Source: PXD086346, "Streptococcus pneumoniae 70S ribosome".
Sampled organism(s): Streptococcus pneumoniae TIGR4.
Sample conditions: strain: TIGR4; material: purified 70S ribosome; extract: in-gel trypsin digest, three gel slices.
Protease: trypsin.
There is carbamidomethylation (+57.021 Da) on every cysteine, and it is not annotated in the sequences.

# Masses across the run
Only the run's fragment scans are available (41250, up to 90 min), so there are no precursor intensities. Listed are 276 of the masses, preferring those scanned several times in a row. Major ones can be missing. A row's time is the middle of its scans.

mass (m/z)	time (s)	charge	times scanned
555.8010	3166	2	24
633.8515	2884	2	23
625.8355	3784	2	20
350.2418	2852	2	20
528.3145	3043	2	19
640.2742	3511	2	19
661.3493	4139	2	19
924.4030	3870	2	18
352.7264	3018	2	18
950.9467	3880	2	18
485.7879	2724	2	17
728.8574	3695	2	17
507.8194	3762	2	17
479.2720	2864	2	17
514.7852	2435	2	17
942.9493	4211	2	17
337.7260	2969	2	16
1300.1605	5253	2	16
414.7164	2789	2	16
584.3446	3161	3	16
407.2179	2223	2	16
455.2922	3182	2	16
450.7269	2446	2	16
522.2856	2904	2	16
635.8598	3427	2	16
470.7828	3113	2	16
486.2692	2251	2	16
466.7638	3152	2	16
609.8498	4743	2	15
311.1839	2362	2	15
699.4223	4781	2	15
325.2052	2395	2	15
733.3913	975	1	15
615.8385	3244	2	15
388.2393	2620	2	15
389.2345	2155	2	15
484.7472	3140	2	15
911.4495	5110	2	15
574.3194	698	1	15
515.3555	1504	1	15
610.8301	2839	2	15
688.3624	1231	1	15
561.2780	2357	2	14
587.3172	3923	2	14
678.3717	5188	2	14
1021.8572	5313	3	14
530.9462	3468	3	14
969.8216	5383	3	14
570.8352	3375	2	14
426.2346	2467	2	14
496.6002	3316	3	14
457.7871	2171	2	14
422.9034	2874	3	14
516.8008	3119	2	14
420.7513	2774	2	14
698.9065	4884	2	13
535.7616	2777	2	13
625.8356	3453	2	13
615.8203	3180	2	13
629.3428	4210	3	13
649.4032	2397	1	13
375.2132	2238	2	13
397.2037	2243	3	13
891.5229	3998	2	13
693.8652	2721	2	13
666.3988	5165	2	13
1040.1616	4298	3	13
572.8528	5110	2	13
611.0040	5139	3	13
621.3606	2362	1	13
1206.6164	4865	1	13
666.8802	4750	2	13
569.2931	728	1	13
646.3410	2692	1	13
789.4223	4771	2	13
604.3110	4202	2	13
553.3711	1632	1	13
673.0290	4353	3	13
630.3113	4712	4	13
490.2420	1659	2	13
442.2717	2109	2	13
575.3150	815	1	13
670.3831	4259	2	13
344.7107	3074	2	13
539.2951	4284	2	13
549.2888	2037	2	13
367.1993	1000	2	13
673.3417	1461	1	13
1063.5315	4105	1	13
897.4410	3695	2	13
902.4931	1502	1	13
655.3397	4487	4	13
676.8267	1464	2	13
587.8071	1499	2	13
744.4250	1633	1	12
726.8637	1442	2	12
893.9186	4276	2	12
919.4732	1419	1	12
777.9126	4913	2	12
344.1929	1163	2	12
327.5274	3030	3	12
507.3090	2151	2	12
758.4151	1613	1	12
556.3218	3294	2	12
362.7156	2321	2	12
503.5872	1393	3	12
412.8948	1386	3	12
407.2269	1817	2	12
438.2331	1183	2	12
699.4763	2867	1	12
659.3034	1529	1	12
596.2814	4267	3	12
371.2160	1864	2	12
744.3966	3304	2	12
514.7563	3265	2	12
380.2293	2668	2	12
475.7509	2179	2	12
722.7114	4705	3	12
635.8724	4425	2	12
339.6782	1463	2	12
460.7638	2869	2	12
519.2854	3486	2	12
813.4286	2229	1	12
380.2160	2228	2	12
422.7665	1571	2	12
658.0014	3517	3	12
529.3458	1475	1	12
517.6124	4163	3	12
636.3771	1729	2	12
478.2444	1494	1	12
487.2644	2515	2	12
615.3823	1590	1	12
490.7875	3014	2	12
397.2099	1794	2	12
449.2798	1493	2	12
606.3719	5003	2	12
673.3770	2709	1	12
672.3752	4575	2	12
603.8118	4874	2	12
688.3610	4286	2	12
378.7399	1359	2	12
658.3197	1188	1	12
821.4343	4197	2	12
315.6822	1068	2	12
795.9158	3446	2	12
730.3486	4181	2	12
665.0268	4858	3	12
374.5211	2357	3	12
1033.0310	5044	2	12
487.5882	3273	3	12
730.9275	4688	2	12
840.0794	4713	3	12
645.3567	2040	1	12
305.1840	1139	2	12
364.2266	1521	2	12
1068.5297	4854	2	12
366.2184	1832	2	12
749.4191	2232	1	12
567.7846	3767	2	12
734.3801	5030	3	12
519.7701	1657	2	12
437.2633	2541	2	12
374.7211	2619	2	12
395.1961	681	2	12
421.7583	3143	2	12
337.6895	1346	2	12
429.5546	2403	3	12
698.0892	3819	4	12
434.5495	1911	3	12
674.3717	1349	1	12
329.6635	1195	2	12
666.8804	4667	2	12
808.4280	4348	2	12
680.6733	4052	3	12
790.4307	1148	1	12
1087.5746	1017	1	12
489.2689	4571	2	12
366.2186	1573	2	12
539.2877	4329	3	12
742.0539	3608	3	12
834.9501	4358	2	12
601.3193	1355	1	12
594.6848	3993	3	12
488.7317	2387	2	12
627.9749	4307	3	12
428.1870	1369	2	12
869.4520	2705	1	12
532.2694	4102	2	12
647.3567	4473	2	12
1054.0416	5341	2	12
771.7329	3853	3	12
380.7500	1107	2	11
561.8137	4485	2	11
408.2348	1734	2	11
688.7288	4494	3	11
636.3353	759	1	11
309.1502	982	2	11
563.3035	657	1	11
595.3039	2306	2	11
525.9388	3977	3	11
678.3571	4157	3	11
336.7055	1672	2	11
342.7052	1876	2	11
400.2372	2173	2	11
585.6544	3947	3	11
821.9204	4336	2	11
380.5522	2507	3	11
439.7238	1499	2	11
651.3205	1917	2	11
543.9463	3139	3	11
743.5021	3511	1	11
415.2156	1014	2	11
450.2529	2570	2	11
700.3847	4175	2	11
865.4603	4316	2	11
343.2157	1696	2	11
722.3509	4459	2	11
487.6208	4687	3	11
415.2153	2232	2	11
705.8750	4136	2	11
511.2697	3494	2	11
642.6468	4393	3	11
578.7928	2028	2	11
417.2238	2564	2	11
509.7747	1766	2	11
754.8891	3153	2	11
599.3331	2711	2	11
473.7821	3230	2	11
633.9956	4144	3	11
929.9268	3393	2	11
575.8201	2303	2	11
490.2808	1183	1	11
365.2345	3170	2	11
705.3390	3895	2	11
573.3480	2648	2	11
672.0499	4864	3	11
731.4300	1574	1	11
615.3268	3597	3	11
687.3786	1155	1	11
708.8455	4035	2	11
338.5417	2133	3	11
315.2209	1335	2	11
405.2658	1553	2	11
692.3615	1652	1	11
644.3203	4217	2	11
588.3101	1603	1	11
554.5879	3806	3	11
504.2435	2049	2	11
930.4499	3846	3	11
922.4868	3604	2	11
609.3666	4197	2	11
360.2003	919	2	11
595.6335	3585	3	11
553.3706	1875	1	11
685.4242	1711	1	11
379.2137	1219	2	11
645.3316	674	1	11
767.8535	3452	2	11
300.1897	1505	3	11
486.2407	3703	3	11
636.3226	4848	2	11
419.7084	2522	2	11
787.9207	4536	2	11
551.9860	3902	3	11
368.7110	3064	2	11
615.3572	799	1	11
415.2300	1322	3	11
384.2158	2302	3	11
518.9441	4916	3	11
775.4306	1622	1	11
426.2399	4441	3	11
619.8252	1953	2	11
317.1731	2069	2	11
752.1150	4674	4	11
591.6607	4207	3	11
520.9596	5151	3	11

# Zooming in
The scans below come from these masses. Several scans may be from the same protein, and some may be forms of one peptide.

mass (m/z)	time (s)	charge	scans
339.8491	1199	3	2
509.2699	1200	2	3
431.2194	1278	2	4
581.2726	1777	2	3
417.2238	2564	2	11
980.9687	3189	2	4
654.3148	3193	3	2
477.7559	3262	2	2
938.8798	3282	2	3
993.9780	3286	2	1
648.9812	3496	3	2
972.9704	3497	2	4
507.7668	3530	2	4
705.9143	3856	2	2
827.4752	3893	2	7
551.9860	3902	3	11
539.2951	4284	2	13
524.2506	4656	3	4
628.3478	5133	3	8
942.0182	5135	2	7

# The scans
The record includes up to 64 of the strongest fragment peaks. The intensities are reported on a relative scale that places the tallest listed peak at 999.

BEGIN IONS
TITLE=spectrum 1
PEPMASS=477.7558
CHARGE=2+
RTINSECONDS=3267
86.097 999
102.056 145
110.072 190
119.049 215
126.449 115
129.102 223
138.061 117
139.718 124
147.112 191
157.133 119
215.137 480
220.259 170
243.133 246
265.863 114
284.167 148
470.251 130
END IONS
Top hit: LELEWHK
Confidence: 95%
From: Aspartate--ammonia ligase (asnA, Q97NQ0)
Matched peaks: 86.097 (immonium L/I), 215.137 (a2), 243.133 (b2), 129.102 (y1-H2O), 147.112 (y1), 110.072 (immonium H), 284.167 (y2), 102.056 (immonium E), 470.251 (y3)

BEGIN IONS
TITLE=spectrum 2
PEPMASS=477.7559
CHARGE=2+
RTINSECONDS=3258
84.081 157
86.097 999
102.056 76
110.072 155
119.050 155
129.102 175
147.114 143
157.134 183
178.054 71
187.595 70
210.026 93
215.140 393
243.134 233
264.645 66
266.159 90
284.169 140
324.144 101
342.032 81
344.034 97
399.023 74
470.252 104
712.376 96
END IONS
The same precursor as scan 1 and at about the same time. Shared peaks include scan 1's b2, y1, y2 and y3.
Top hit: LELEWHK
Confidence: 98%
From: Aspartate--ammonia ligase (asnA, Q97NQ0)
Matched peaks: 86.097 (immonium L/I), 215.140 (a2), 243.134 (b2), 129.102 (y1-H2O), 84.081 (immonium K-NH3), 110.072 (immonium H), 147.114 (y1), 284.169 (y2), 470.252 (y3), 324.144 (int WH), 712.376 (y5), 102.056 (immonium E)

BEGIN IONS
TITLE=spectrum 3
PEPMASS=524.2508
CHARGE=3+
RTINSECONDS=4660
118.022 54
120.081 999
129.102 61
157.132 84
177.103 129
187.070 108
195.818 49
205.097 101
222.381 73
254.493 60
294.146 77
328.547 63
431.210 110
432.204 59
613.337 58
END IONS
Top hit: FGFGEGEGLFVHM[Oxidation]K
Confidence: 60%
From: Aspartate--ammonia ligase (asnA, Q97NQ0), if the peptide is right
Matched peaks: 120.081 (immonium F), 177.103 (a2), 431.210 (y3), 187.070 (int GE), 205.097 (b2), 294.146 (y2), 129.102 (y1-H2O)

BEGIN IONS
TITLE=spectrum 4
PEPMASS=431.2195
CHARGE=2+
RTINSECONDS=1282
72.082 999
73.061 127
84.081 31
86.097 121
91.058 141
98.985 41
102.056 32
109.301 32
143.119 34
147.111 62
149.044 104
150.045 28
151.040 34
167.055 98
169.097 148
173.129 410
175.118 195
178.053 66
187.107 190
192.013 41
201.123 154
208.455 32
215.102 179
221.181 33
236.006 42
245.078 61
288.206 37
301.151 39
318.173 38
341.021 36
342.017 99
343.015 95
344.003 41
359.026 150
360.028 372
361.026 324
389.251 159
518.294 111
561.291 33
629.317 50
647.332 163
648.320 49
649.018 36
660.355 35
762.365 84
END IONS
Top hit: VDEETLR
Confidence: 99%
From: Aspartate--ammonia ligase (asnA, Q97NQ0)
Matched peaks: 72.082 (immonium V), 175.118 (y1), 187.107 (a2), 215.102 (b2), 647.332 (y5), 389.251 (y3), 86.097 (immonium L/I), 518.294 (y4), 762.365 (y6), 245.078 (int DE), 629.317 (y5-H2O), 288.206 (y2), 102.056 (immonium E)

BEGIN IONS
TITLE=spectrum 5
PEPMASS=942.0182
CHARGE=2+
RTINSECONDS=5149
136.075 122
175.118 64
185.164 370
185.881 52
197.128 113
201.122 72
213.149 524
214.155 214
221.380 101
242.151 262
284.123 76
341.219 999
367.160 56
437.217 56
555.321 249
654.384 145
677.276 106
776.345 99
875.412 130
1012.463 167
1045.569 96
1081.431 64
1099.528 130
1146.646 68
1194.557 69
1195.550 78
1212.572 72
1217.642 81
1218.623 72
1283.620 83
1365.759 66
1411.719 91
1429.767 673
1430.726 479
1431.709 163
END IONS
Top hit: VLQIPDATYEVVHSLAK
Confidence: 90%
From: Aspartate--ammonia ligase (asnA, Q97NQ0)
Matched peaks: 341.219 (b3), 185.164 (a2), 555.321 (y5), 654.384 (y6), 136.075 (immonium Y), 677.276 (int PDATYE), 1045.569 (y9), 1411.719 (y13-H2O), 1217.642 (y11), 284.123 (int PDA), 201.122 (y2-NH3)

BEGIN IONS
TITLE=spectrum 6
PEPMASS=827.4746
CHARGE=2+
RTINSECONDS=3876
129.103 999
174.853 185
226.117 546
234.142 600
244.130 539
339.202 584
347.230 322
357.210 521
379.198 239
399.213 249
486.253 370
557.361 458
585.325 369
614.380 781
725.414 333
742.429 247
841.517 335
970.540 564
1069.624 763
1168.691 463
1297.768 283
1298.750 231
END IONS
Top hit: DKLEVVEVQGPILSK
Confidence: 99%
From: Aspartate--ammonia ligase (asnA, Q97NQ0)
Matched peaks: 129.103 (y1-H2O), 614.380 (y6), 1069.624 (y10), 234.142 (y2), 339.202 (b3-H2O), 970.540 (y9), 226.117 (b2-H2O), 244.130 (b2), 357.210 (b3), 1168.691 (y11), 557.361 (y5), 486.253 (b4), 585.325 (b5), 841.517 (y8), 725.414 (y7-NH3), 347.230 (y3)

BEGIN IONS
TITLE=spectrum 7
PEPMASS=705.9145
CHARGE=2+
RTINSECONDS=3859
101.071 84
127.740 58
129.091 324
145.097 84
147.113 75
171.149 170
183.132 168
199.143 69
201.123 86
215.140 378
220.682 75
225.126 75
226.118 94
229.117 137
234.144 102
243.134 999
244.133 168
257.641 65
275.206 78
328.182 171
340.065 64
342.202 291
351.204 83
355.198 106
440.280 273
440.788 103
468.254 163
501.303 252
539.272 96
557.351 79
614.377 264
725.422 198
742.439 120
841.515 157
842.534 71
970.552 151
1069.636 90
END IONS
Against scan 6, this peptide measures about 243.12 Da lighter. The peaks in common include scan 6's y2, y6, y8, y9 and y10. Moved by the same mass: that scan's b4 to 243.134 (b2 here), b5 to 342.202 (b3 here).
Top hit: LEVVEVQGPILSK
Confidence: 99%
From: Aspartate--ammonia ligase (asnA, Q97NQ0)
Matched peaks: 243.134 (b2), 215.140 (a2), 342.202 (b3), 614.377 (y6), 725.422 (y7-NH3), 171.149 (int VV-CO), 841.515 (y8), 970.552 (y9), 229.117 (int EV), 742.439 (y7), 234.144 (y2), 1069.636 (y10), 201.123 (int LS), 101.071 (immonium Q), 147.113 (y1), 225.126 (b2-H2O), 199.143 (int VV)

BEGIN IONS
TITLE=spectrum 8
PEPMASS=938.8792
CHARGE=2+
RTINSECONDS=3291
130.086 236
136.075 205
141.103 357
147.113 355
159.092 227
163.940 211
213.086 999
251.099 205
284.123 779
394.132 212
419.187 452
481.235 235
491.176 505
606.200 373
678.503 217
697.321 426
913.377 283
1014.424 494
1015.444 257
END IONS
Top hit: APDYDDWTSESENGYK
Confidence: 90%
From: Aspartate--ammonia ligase (asnA, Q97NQ0)
Matched peaks: 213.086 (int PD), 284.123 (b3), 491.176 (int PDYD), 1014.424 (y9), 697.321 (y6), 606.200 (int PDYDD), 141.103 (a2), 147.113 (y1), 913.377 (y8), 130.086 (y1-NH3), 481.235 (y4), 159.092 (immonium W), 136.075 (immonium Y)

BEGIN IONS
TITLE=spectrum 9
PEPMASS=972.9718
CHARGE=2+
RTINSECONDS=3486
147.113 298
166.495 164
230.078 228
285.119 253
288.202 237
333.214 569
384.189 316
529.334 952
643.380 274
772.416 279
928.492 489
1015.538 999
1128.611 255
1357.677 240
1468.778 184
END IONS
Top hit: VGDGMQDNLSGVENPVSVK
Confidence: 99%
From: Aspartate--ammonia ligase (asnA, Q97NQ0)
Matched peaks: 1015.538 (y10), 529.334 (y5), 333.214 (y3), 928.492 (y9), 147.113 (y1), 772.416 (y7), 643.380 (y6), 1128.611 (y11), 1357.677 (y13), 230.078 (int DN)

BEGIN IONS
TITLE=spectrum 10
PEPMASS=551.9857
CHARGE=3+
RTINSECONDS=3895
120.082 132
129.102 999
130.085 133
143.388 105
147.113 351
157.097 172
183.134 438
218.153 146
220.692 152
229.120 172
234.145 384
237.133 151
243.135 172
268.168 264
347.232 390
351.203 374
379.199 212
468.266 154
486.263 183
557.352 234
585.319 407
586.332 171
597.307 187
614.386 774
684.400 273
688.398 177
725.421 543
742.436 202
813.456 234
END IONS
The same neutral mass as scan 6, in a different charge state and at about the same time. Recurring here: scan 6's b4, b5, y2, y3 and y6.
Top hit: DKLEVVEVQGPILSK
Confidence: 99%
From: Aspartate--ammonia ligase (asnA, Q97NQ0)
Matched peaks: 129.102 (y1-H2O), 614.386 (y6), 725.421 (y7-NH3), 585.319 (b5), 347.232 (y3), 234.145 (y2), 147.113 (y1), 684.400 (b6), 268.168 (int GPI), 742.436 (y7), 486.263 (b4), 229.120 (int EV), 243.135 (int LE), 130.085 (y1-NH3)

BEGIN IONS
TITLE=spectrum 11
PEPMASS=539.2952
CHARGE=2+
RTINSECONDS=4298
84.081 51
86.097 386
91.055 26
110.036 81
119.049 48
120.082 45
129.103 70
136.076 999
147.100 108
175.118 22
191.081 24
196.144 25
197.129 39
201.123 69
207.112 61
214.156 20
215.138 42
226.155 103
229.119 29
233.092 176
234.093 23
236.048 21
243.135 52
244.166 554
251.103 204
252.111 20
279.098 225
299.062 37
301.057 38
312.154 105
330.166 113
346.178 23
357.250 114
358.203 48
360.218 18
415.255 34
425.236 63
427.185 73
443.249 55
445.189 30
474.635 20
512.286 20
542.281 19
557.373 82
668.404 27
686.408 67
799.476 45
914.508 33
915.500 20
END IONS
Top hit: YDIESILPK
Confidence: 99%
From: Aspartate--ammonia ligase (asnA, Q97NQ0)
Matched peaks: 136.076 (immonium Y), 244.166 (y2), 86.097 (immonium L/I), 279.098 (b2), 251.103 (a2), 357.250 (y3), 330.166 (int IES), 312.154 (int IES-H2O), 226.155 (y2-H2O), 129.103 (y1-H2O), 201.123 (int SI), 686.408 (y6), 443.249 (int IESI), 243.135 (int IE), 84.081 (immonium K-NH3), 215.138 (int IE-CO), 229.119 (int DI), 668.404 (y6-H2O)

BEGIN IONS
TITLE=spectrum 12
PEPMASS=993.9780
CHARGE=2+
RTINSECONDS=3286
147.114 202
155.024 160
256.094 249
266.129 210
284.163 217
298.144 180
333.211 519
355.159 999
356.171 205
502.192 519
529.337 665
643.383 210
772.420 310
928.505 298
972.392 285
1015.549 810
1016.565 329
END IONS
Relative to scan 9, the neutral mass is about 42.01 Da heavier. The peaks in common include that scan's y1, y3, y5, y6, y7, y9 and y10.
Top hit: [Acetyl]-VGDGMQDNLSGVENPVSVK
Confidence: 90%
From: Aspartate--ammonia ligase (asnA, Q97NQ0)
Matched peaks: 1015.549 (y10), 529.337 (y5), 333.211 (y3), 502.192 (b5), 772.420 (y7), 928.505 (y9), 972.392 (b9), 284.163 (int PVS), 643.383 (y6), 147.114 (y1)

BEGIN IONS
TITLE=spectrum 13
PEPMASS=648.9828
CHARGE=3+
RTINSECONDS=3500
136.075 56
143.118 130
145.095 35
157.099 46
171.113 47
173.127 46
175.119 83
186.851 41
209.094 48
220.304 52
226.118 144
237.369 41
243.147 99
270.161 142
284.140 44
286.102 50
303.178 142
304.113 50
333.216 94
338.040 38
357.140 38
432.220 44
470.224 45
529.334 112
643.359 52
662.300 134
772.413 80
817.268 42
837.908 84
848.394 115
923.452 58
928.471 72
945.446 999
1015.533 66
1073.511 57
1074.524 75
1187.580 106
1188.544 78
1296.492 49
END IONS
The same neutral mass as scan 9, at another charge and at about the same time. The peaks in common include scan 9's y3, y5, y7 and y10.
Top hit: VGDGMQDNLSGVENPVSVK
Confidence: 90%
From: Aspartate--ammonia ligase (asnA, Q97NQ0)
Matched peaks: 529.334 (y5), 333.216 (y3), 772.413 (y7), 1015.533 (y10), 923.452 (y18²⁺), 157.099 (b2)
Apparently also in the isolation window: VGIATDSLNKPWTEEQR/3 at m/z 648.67, with 175.119 (y1), 303.178 (y2), 432.220 (y3), 848.394 (y6), 945.446 (y7), 1187.580 (y9)

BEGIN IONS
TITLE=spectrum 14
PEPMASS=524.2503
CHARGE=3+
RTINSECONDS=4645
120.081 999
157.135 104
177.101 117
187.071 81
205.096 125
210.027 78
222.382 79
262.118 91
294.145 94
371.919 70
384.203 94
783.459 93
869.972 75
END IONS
Top hit: FGFGEGEGLFVHM[Oxidation]K
Confidence: 60%
From: Aspartate--ammonia ligase (asnA, Q97NQ0), if the peptide is right
Matched peaks: 120.081 (immonium F), 205.096 (b2), 177.101 (a2), 384.203 (int FVH), 294.145 (y2), 262.118 (int GFG), 187.071 (int GE)

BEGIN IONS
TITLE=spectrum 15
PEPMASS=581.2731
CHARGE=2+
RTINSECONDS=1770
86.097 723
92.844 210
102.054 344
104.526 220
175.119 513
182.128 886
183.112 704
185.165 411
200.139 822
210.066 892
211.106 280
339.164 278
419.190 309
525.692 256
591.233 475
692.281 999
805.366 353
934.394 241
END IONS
Top hit: QVEITGDEDR
Confidence: 99%
From: Aspartate--ammonia ligase (asnA, Q97NQ0)
Matched peaks: 692.281 (y6), 200.139 (a2), 86.097 (immonium L/I), 175.119 (y1), 591.233 (y5), 805.366 (y7), 102.054 (immonium E), 419.190 (y3), 211.106 (b2-NH3), 339.164 (b3-H2O), 934.394 (y8)

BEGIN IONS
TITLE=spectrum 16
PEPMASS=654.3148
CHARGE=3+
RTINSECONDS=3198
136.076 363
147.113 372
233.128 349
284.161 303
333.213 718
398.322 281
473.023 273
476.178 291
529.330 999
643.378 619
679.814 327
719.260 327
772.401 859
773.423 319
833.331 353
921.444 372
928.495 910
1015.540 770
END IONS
Relative to scan 9, the neutral mass is about 15.99 Da heavier. Recurring here: that scan's y1, y3, y5, y6, y9 and y10.
Top hit: VGDGM[Oxidation]QDNLSGVENPVSVK
Confidence: 90%
From: Aspartate--ammonia ligase (asnA, Q97NQ0)
Matched peaks: 529.330 (y5), 928.495 (y9), 1015.540 (y10), 333.213 (y3), 643.378 (y6), 147.113 (y1), 719.260 (b7), 284.161 (int PVS), 476.178 (b5)

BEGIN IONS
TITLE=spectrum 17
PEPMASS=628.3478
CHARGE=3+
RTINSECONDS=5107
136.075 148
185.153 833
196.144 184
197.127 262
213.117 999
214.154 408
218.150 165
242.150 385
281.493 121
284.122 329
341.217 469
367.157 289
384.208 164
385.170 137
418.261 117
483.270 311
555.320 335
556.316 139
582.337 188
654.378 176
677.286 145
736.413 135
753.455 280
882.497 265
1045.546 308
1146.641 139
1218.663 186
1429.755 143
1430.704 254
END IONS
The same neutral mass as scan 5, in a different charge state. Recurring here: that scan's b3, y5, y6 and y9.
Top hit: VLQIPDATYEVVHSLAK
Confidence: 90%
From: Aspartate--ammonia ligase (asnA, Q97NQ0)
Matched peaks: 341.217 (b3), 555.320 (y5), 284.122 (int PDA), 1045.546 (y9), 753.455 (y7), 882.497 (y8), 654.378 (y6), 218.150 (y2), 136.075 (immonium Y), 385.170 (int PDAT), 418.261 (y4)

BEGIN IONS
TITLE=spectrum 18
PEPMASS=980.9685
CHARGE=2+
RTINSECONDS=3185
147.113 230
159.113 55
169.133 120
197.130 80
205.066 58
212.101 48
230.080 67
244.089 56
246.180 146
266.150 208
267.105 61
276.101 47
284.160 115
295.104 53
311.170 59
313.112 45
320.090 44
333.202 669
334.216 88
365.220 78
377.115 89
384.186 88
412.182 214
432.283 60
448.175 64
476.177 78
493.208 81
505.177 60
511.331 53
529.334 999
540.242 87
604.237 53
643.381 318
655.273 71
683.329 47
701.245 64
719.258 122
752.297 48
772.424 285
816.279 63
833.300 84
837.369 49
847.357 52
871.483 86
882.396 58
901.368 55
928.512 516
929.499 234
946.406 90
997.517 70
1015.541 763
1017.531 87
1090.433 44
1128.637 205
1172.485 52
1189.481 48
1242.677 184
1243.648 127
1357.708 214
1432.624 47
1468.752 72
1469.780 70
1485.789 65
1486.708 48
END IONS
Same neutral mass as scan 16, at another charge and at about the same time. Recurring here: scan 16's b5, b7, y1, y5, y6, y9 and y10.
Top hit: VGDGM[Oxidation]QDNLSGVENPVSVK
Confidence: 99%
From: Aspartate--ammonia ligase (asnA, Q97NQ0)
Matched peaks: 529.334 (y5), 1015.541 (y10), 928.512 (y9), 643.381 (y6), 772.424 (y7), 147.113 (y1), 1357.708 (y13), 412.182 (b5-CH4SO), 266.150 (int PVS-H2O), 1128.637 (y11), 1242.677 (y12), 246.180 (y2), 719.258 (b7), 169.133 (int PV-CO), 284.160 (int PVS), 946.406 (b9), 377.115 (int GDGM[Oxidation]), 540.242 (b6-CH4SO), 871.483 (y8), 833.300 (b8), 197.130 (int PV), 476.177 (b5), 1468.752 (y14-NH3), 997.517 (y10-H2O), 701.245 (b7-H2O), 816.279 (b8-NH3), 432.283 (y4), 311.170 (int NPV), 882.396 (b9-CH4SO), 511.331 (y5-H2O), 604.237 (b6), 1172.485 (b12-NH3), 212.101 (int NP), 1432.624 (b14), 276.101 (int M[Oxidation]Q), 1090.433 (b11), 320.090 (int DGM[Oxidation])

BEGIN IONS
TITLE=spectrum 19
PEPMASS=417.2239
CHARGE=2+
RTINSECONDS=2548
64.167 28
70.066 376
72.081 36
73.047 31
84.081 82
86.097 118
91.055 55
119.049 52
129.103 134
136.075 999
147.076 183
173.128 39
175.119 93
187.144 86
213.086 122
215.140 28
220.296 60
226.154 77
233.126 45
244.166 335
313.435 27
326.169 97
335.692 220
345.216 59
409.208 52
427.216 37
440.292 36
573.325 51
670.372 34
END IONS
Top hit: YPDLTPK
Confidence: 98%
From: Aspartate--ammonia ligase (asnA, Q97NQ0)
Matched peaks: 136.075 (immonium Y), 70.066 (immonium P), 244.166 (y2), 335.692 (y6²⁺), 129.103 (y1-H2O), 213.086 (int PD), 86.097 (immonium L/I), 326.169 (int PDL), 187.144 (int LT-CO), 84.081 (immonium K-NH3), 226.154 (y2-H2O), 345.216 (y3), 573.325 (y5), 233.126 (a2), 427.216 (int PDLT), 440.292 (y4-H2O), 670.372 (y6), 215.140 (int LT)

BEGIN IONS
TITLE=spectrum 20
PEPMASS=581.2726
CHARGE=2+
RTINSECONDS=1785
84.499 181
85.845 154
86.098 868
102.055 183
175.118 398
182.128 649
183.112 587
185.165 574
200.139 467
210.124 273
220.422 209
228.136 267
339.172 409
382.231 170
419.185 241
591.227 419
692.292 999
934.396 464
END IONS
Same precursor as scan 15 and at about the same time. The peaks in common include scan 15's y1, y3, y5, y6 and y8.
Top hit: QVEITGDEDR
Confidence: 99%
From: Aspartate--ammonia ligase (asnA, Q97NQ0)
Matched peaks: 692.292 (y6), 86.098 (immonium L/I), 200.139 (a2), 934.396 (y8), 591.227 (y5), 339.172 (b3-H2O), 175.118 (y1), 210.124 (b2-H2O), 228.136 (b2), 419.185 (y3), 102.055 (immonium E)

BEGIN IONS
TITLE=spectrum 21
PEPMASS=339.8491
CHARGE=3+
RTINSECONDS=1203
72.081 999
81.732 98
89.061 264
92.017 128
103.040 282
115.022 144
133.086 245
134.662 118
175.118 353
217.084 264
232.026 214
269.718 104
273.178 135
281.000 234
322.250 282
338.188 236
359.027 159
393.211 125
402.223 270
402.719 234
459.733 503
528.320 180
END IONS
Top hit: VDEETLRR
Confidence: 98%
From: Aspartate--ammonia ligase (asnA, Q97NQ0)
Matched peaks: 72.081 (immonium V), 459.733 (y7²⁺), 175.118 (y1), 402.223 (y6²⁺), 528.320 (y4-NH3), 273.178 (y4²⁺), 393.211 (y6-H2O²⁺)

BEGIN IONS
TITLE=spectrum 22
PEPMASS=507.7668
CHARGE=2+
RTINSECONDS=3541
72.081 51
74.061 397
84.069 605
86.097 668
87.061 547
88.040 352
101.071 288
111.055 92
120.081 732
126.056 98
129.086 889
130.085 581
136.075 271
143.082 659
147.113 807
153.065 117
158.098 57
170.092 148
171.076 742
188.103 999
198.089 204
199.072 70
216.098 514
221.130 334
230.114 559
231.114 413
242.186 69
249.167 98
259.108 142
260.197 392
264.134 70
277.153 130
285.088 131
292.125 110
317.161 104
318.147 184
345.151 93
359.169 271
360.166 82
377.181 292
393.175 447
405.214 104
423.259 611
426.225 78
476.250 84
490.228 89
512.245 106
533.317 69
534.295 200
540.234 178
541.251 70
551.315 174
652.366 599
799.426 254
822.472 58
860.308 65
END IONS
Top hit: NTFTQYLK
Confidence: 99%
From: Aspartate--ammonia ligase (asnA, Q97NQ0)
Matched peaks: 188.103 (a2), 147.113 (y1), 120.081 (immonium F), 86.097 (immonium L/I), 423.259 (y3), 652.366 (y5), 130.085 (y1-NH3), 230.114 (int TQ), 216.098 (b2), 393.175 (int TQY), 74.061 (immonium T), 260.197 (y2), 377.181 (int FTQ), 101.071 (immonium Q), 136.075 (immonium Y), 359.169 (int FTQ-H2O), 799.426 (y6), 198.089 (b2-H2O), 534.295 (y4-NH3), 551.315 (y4), 277.153 (int YL), 405.214 (int QYL), 345.151 (b3-H2O), 199.072 (b2-NH3), 242.186 (y2-H2O)

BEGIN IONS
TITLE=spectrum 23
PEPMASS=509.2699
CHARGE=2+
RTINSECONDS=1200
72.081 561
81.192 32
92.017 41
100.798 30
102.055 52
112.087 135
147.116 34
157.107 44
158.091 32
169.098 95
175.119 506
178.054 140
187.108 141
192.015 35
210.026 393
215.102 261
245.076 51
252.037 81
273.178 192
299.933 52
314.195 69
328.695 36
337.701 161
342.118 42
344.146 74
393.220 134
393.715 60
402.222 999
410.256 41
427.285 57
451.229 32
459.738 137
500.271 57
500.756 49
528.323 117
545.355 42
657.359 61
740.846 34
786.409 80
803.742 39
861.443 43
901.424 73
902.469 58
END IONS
Same neutral mass as scan 21, in a different charge state and at about the same time. Recurring here: scan 21's y1, y4²⁺, y6²⁺ and y7²⁺.
Top hit: VDEETLRR
Confidence: 98%
From: Aspartate--ammonia ligase (asnA, Q97NQ0)
Matched peaks: 402.222 (y6²⁺), 72.081 (immonium V), 175.119 (y1), 215.102 (b2), 273.178 (y4²⁺), 337.701 (y5²⁺), 187.108 (a2), 459.738 (y7²⁺), 112.087 (immonium R-NH3), 393.220 (y6-H2O²⁺), 528.323 (y4-NH3), 786.409 (y6-NH3), 344.146 (b3), 901.424 (y7-NH3), 314.195 (y2-NH3), 657.359 (y5-NH3), 393.715 (y6-NH3²⁺), 427.285 (y3-NH3), 500.271 (prec-H2O²⁺), 102.055 (immonium E), 245.076 (int DE), 500.756 (prec-NH3²⁺), 157.107 (y1-H2O), 545.355 (y4), 328.695 (y5-H2O²⁺), 158.091 (y1-NH3), 451.229 (y7-NH3²⁺)

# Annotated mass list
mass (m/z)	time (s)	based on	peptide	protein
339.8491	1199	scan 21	VDEETLRR	asnA
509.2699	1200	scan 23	VDEETLRR	asnA
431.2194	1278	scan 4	VDEETLR	asnA
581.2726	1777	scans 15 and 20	QVEITGDEDR	asnA
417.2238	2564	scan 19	YPDLTPK	asnA
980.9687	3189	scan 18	VGDGM[Oxidation]QDNLSGVENPVSVK	asnA
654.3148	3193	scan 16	VGDGM[Oxidation]QDNLSGVENPVSVK	asnA
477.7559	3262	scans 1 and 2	LELEWHK	asnA
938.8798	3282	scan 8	APDYDDWTSESENGYK	asnA
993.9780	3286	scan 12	[Acetyl]-VGDGMQDNLSGVENPVSVK	asnA
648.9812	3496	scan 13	VGDGMQDNLSGVENPVSVK	asnA
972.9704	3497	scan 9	VGDGMQDNLSGVENPVSVK	asnA
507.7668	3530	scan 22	NTFTQYLK	asnA
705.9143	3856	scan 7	LEVVEVQGPILSK	asnA
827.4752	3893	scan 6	DKLEVVEVQGPILSK	asnA
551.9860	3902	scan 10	DKLEVVEVQGPILSK	asnA
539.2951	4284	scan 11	YDIESILPK	asnA
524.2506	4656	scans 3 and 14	FGFGEGEGLFVHM[Oxidation]K (uncertain)	asnA, if the peptide is right
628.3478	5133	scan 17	VLQIPDATYEVVHSLAK	asnA
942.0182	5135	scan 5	VLQIPDATYEVVHSLAK	asnA

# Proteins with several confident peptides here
- Scans 1, 2, 4, 5, 6, 7, 8, 9, 10, 11, 12, 13, 15, 16, 17, 18, 19, 20, 21, 22 and 23: 12 peptides of Aspartate--ammonia ligase (asnA, Q97NQ0). These scans cover residues 17-75, 155-163, 177-183, 215-230 and 256-280 of its 330 residues. Scans 3 and 14 may belong here too.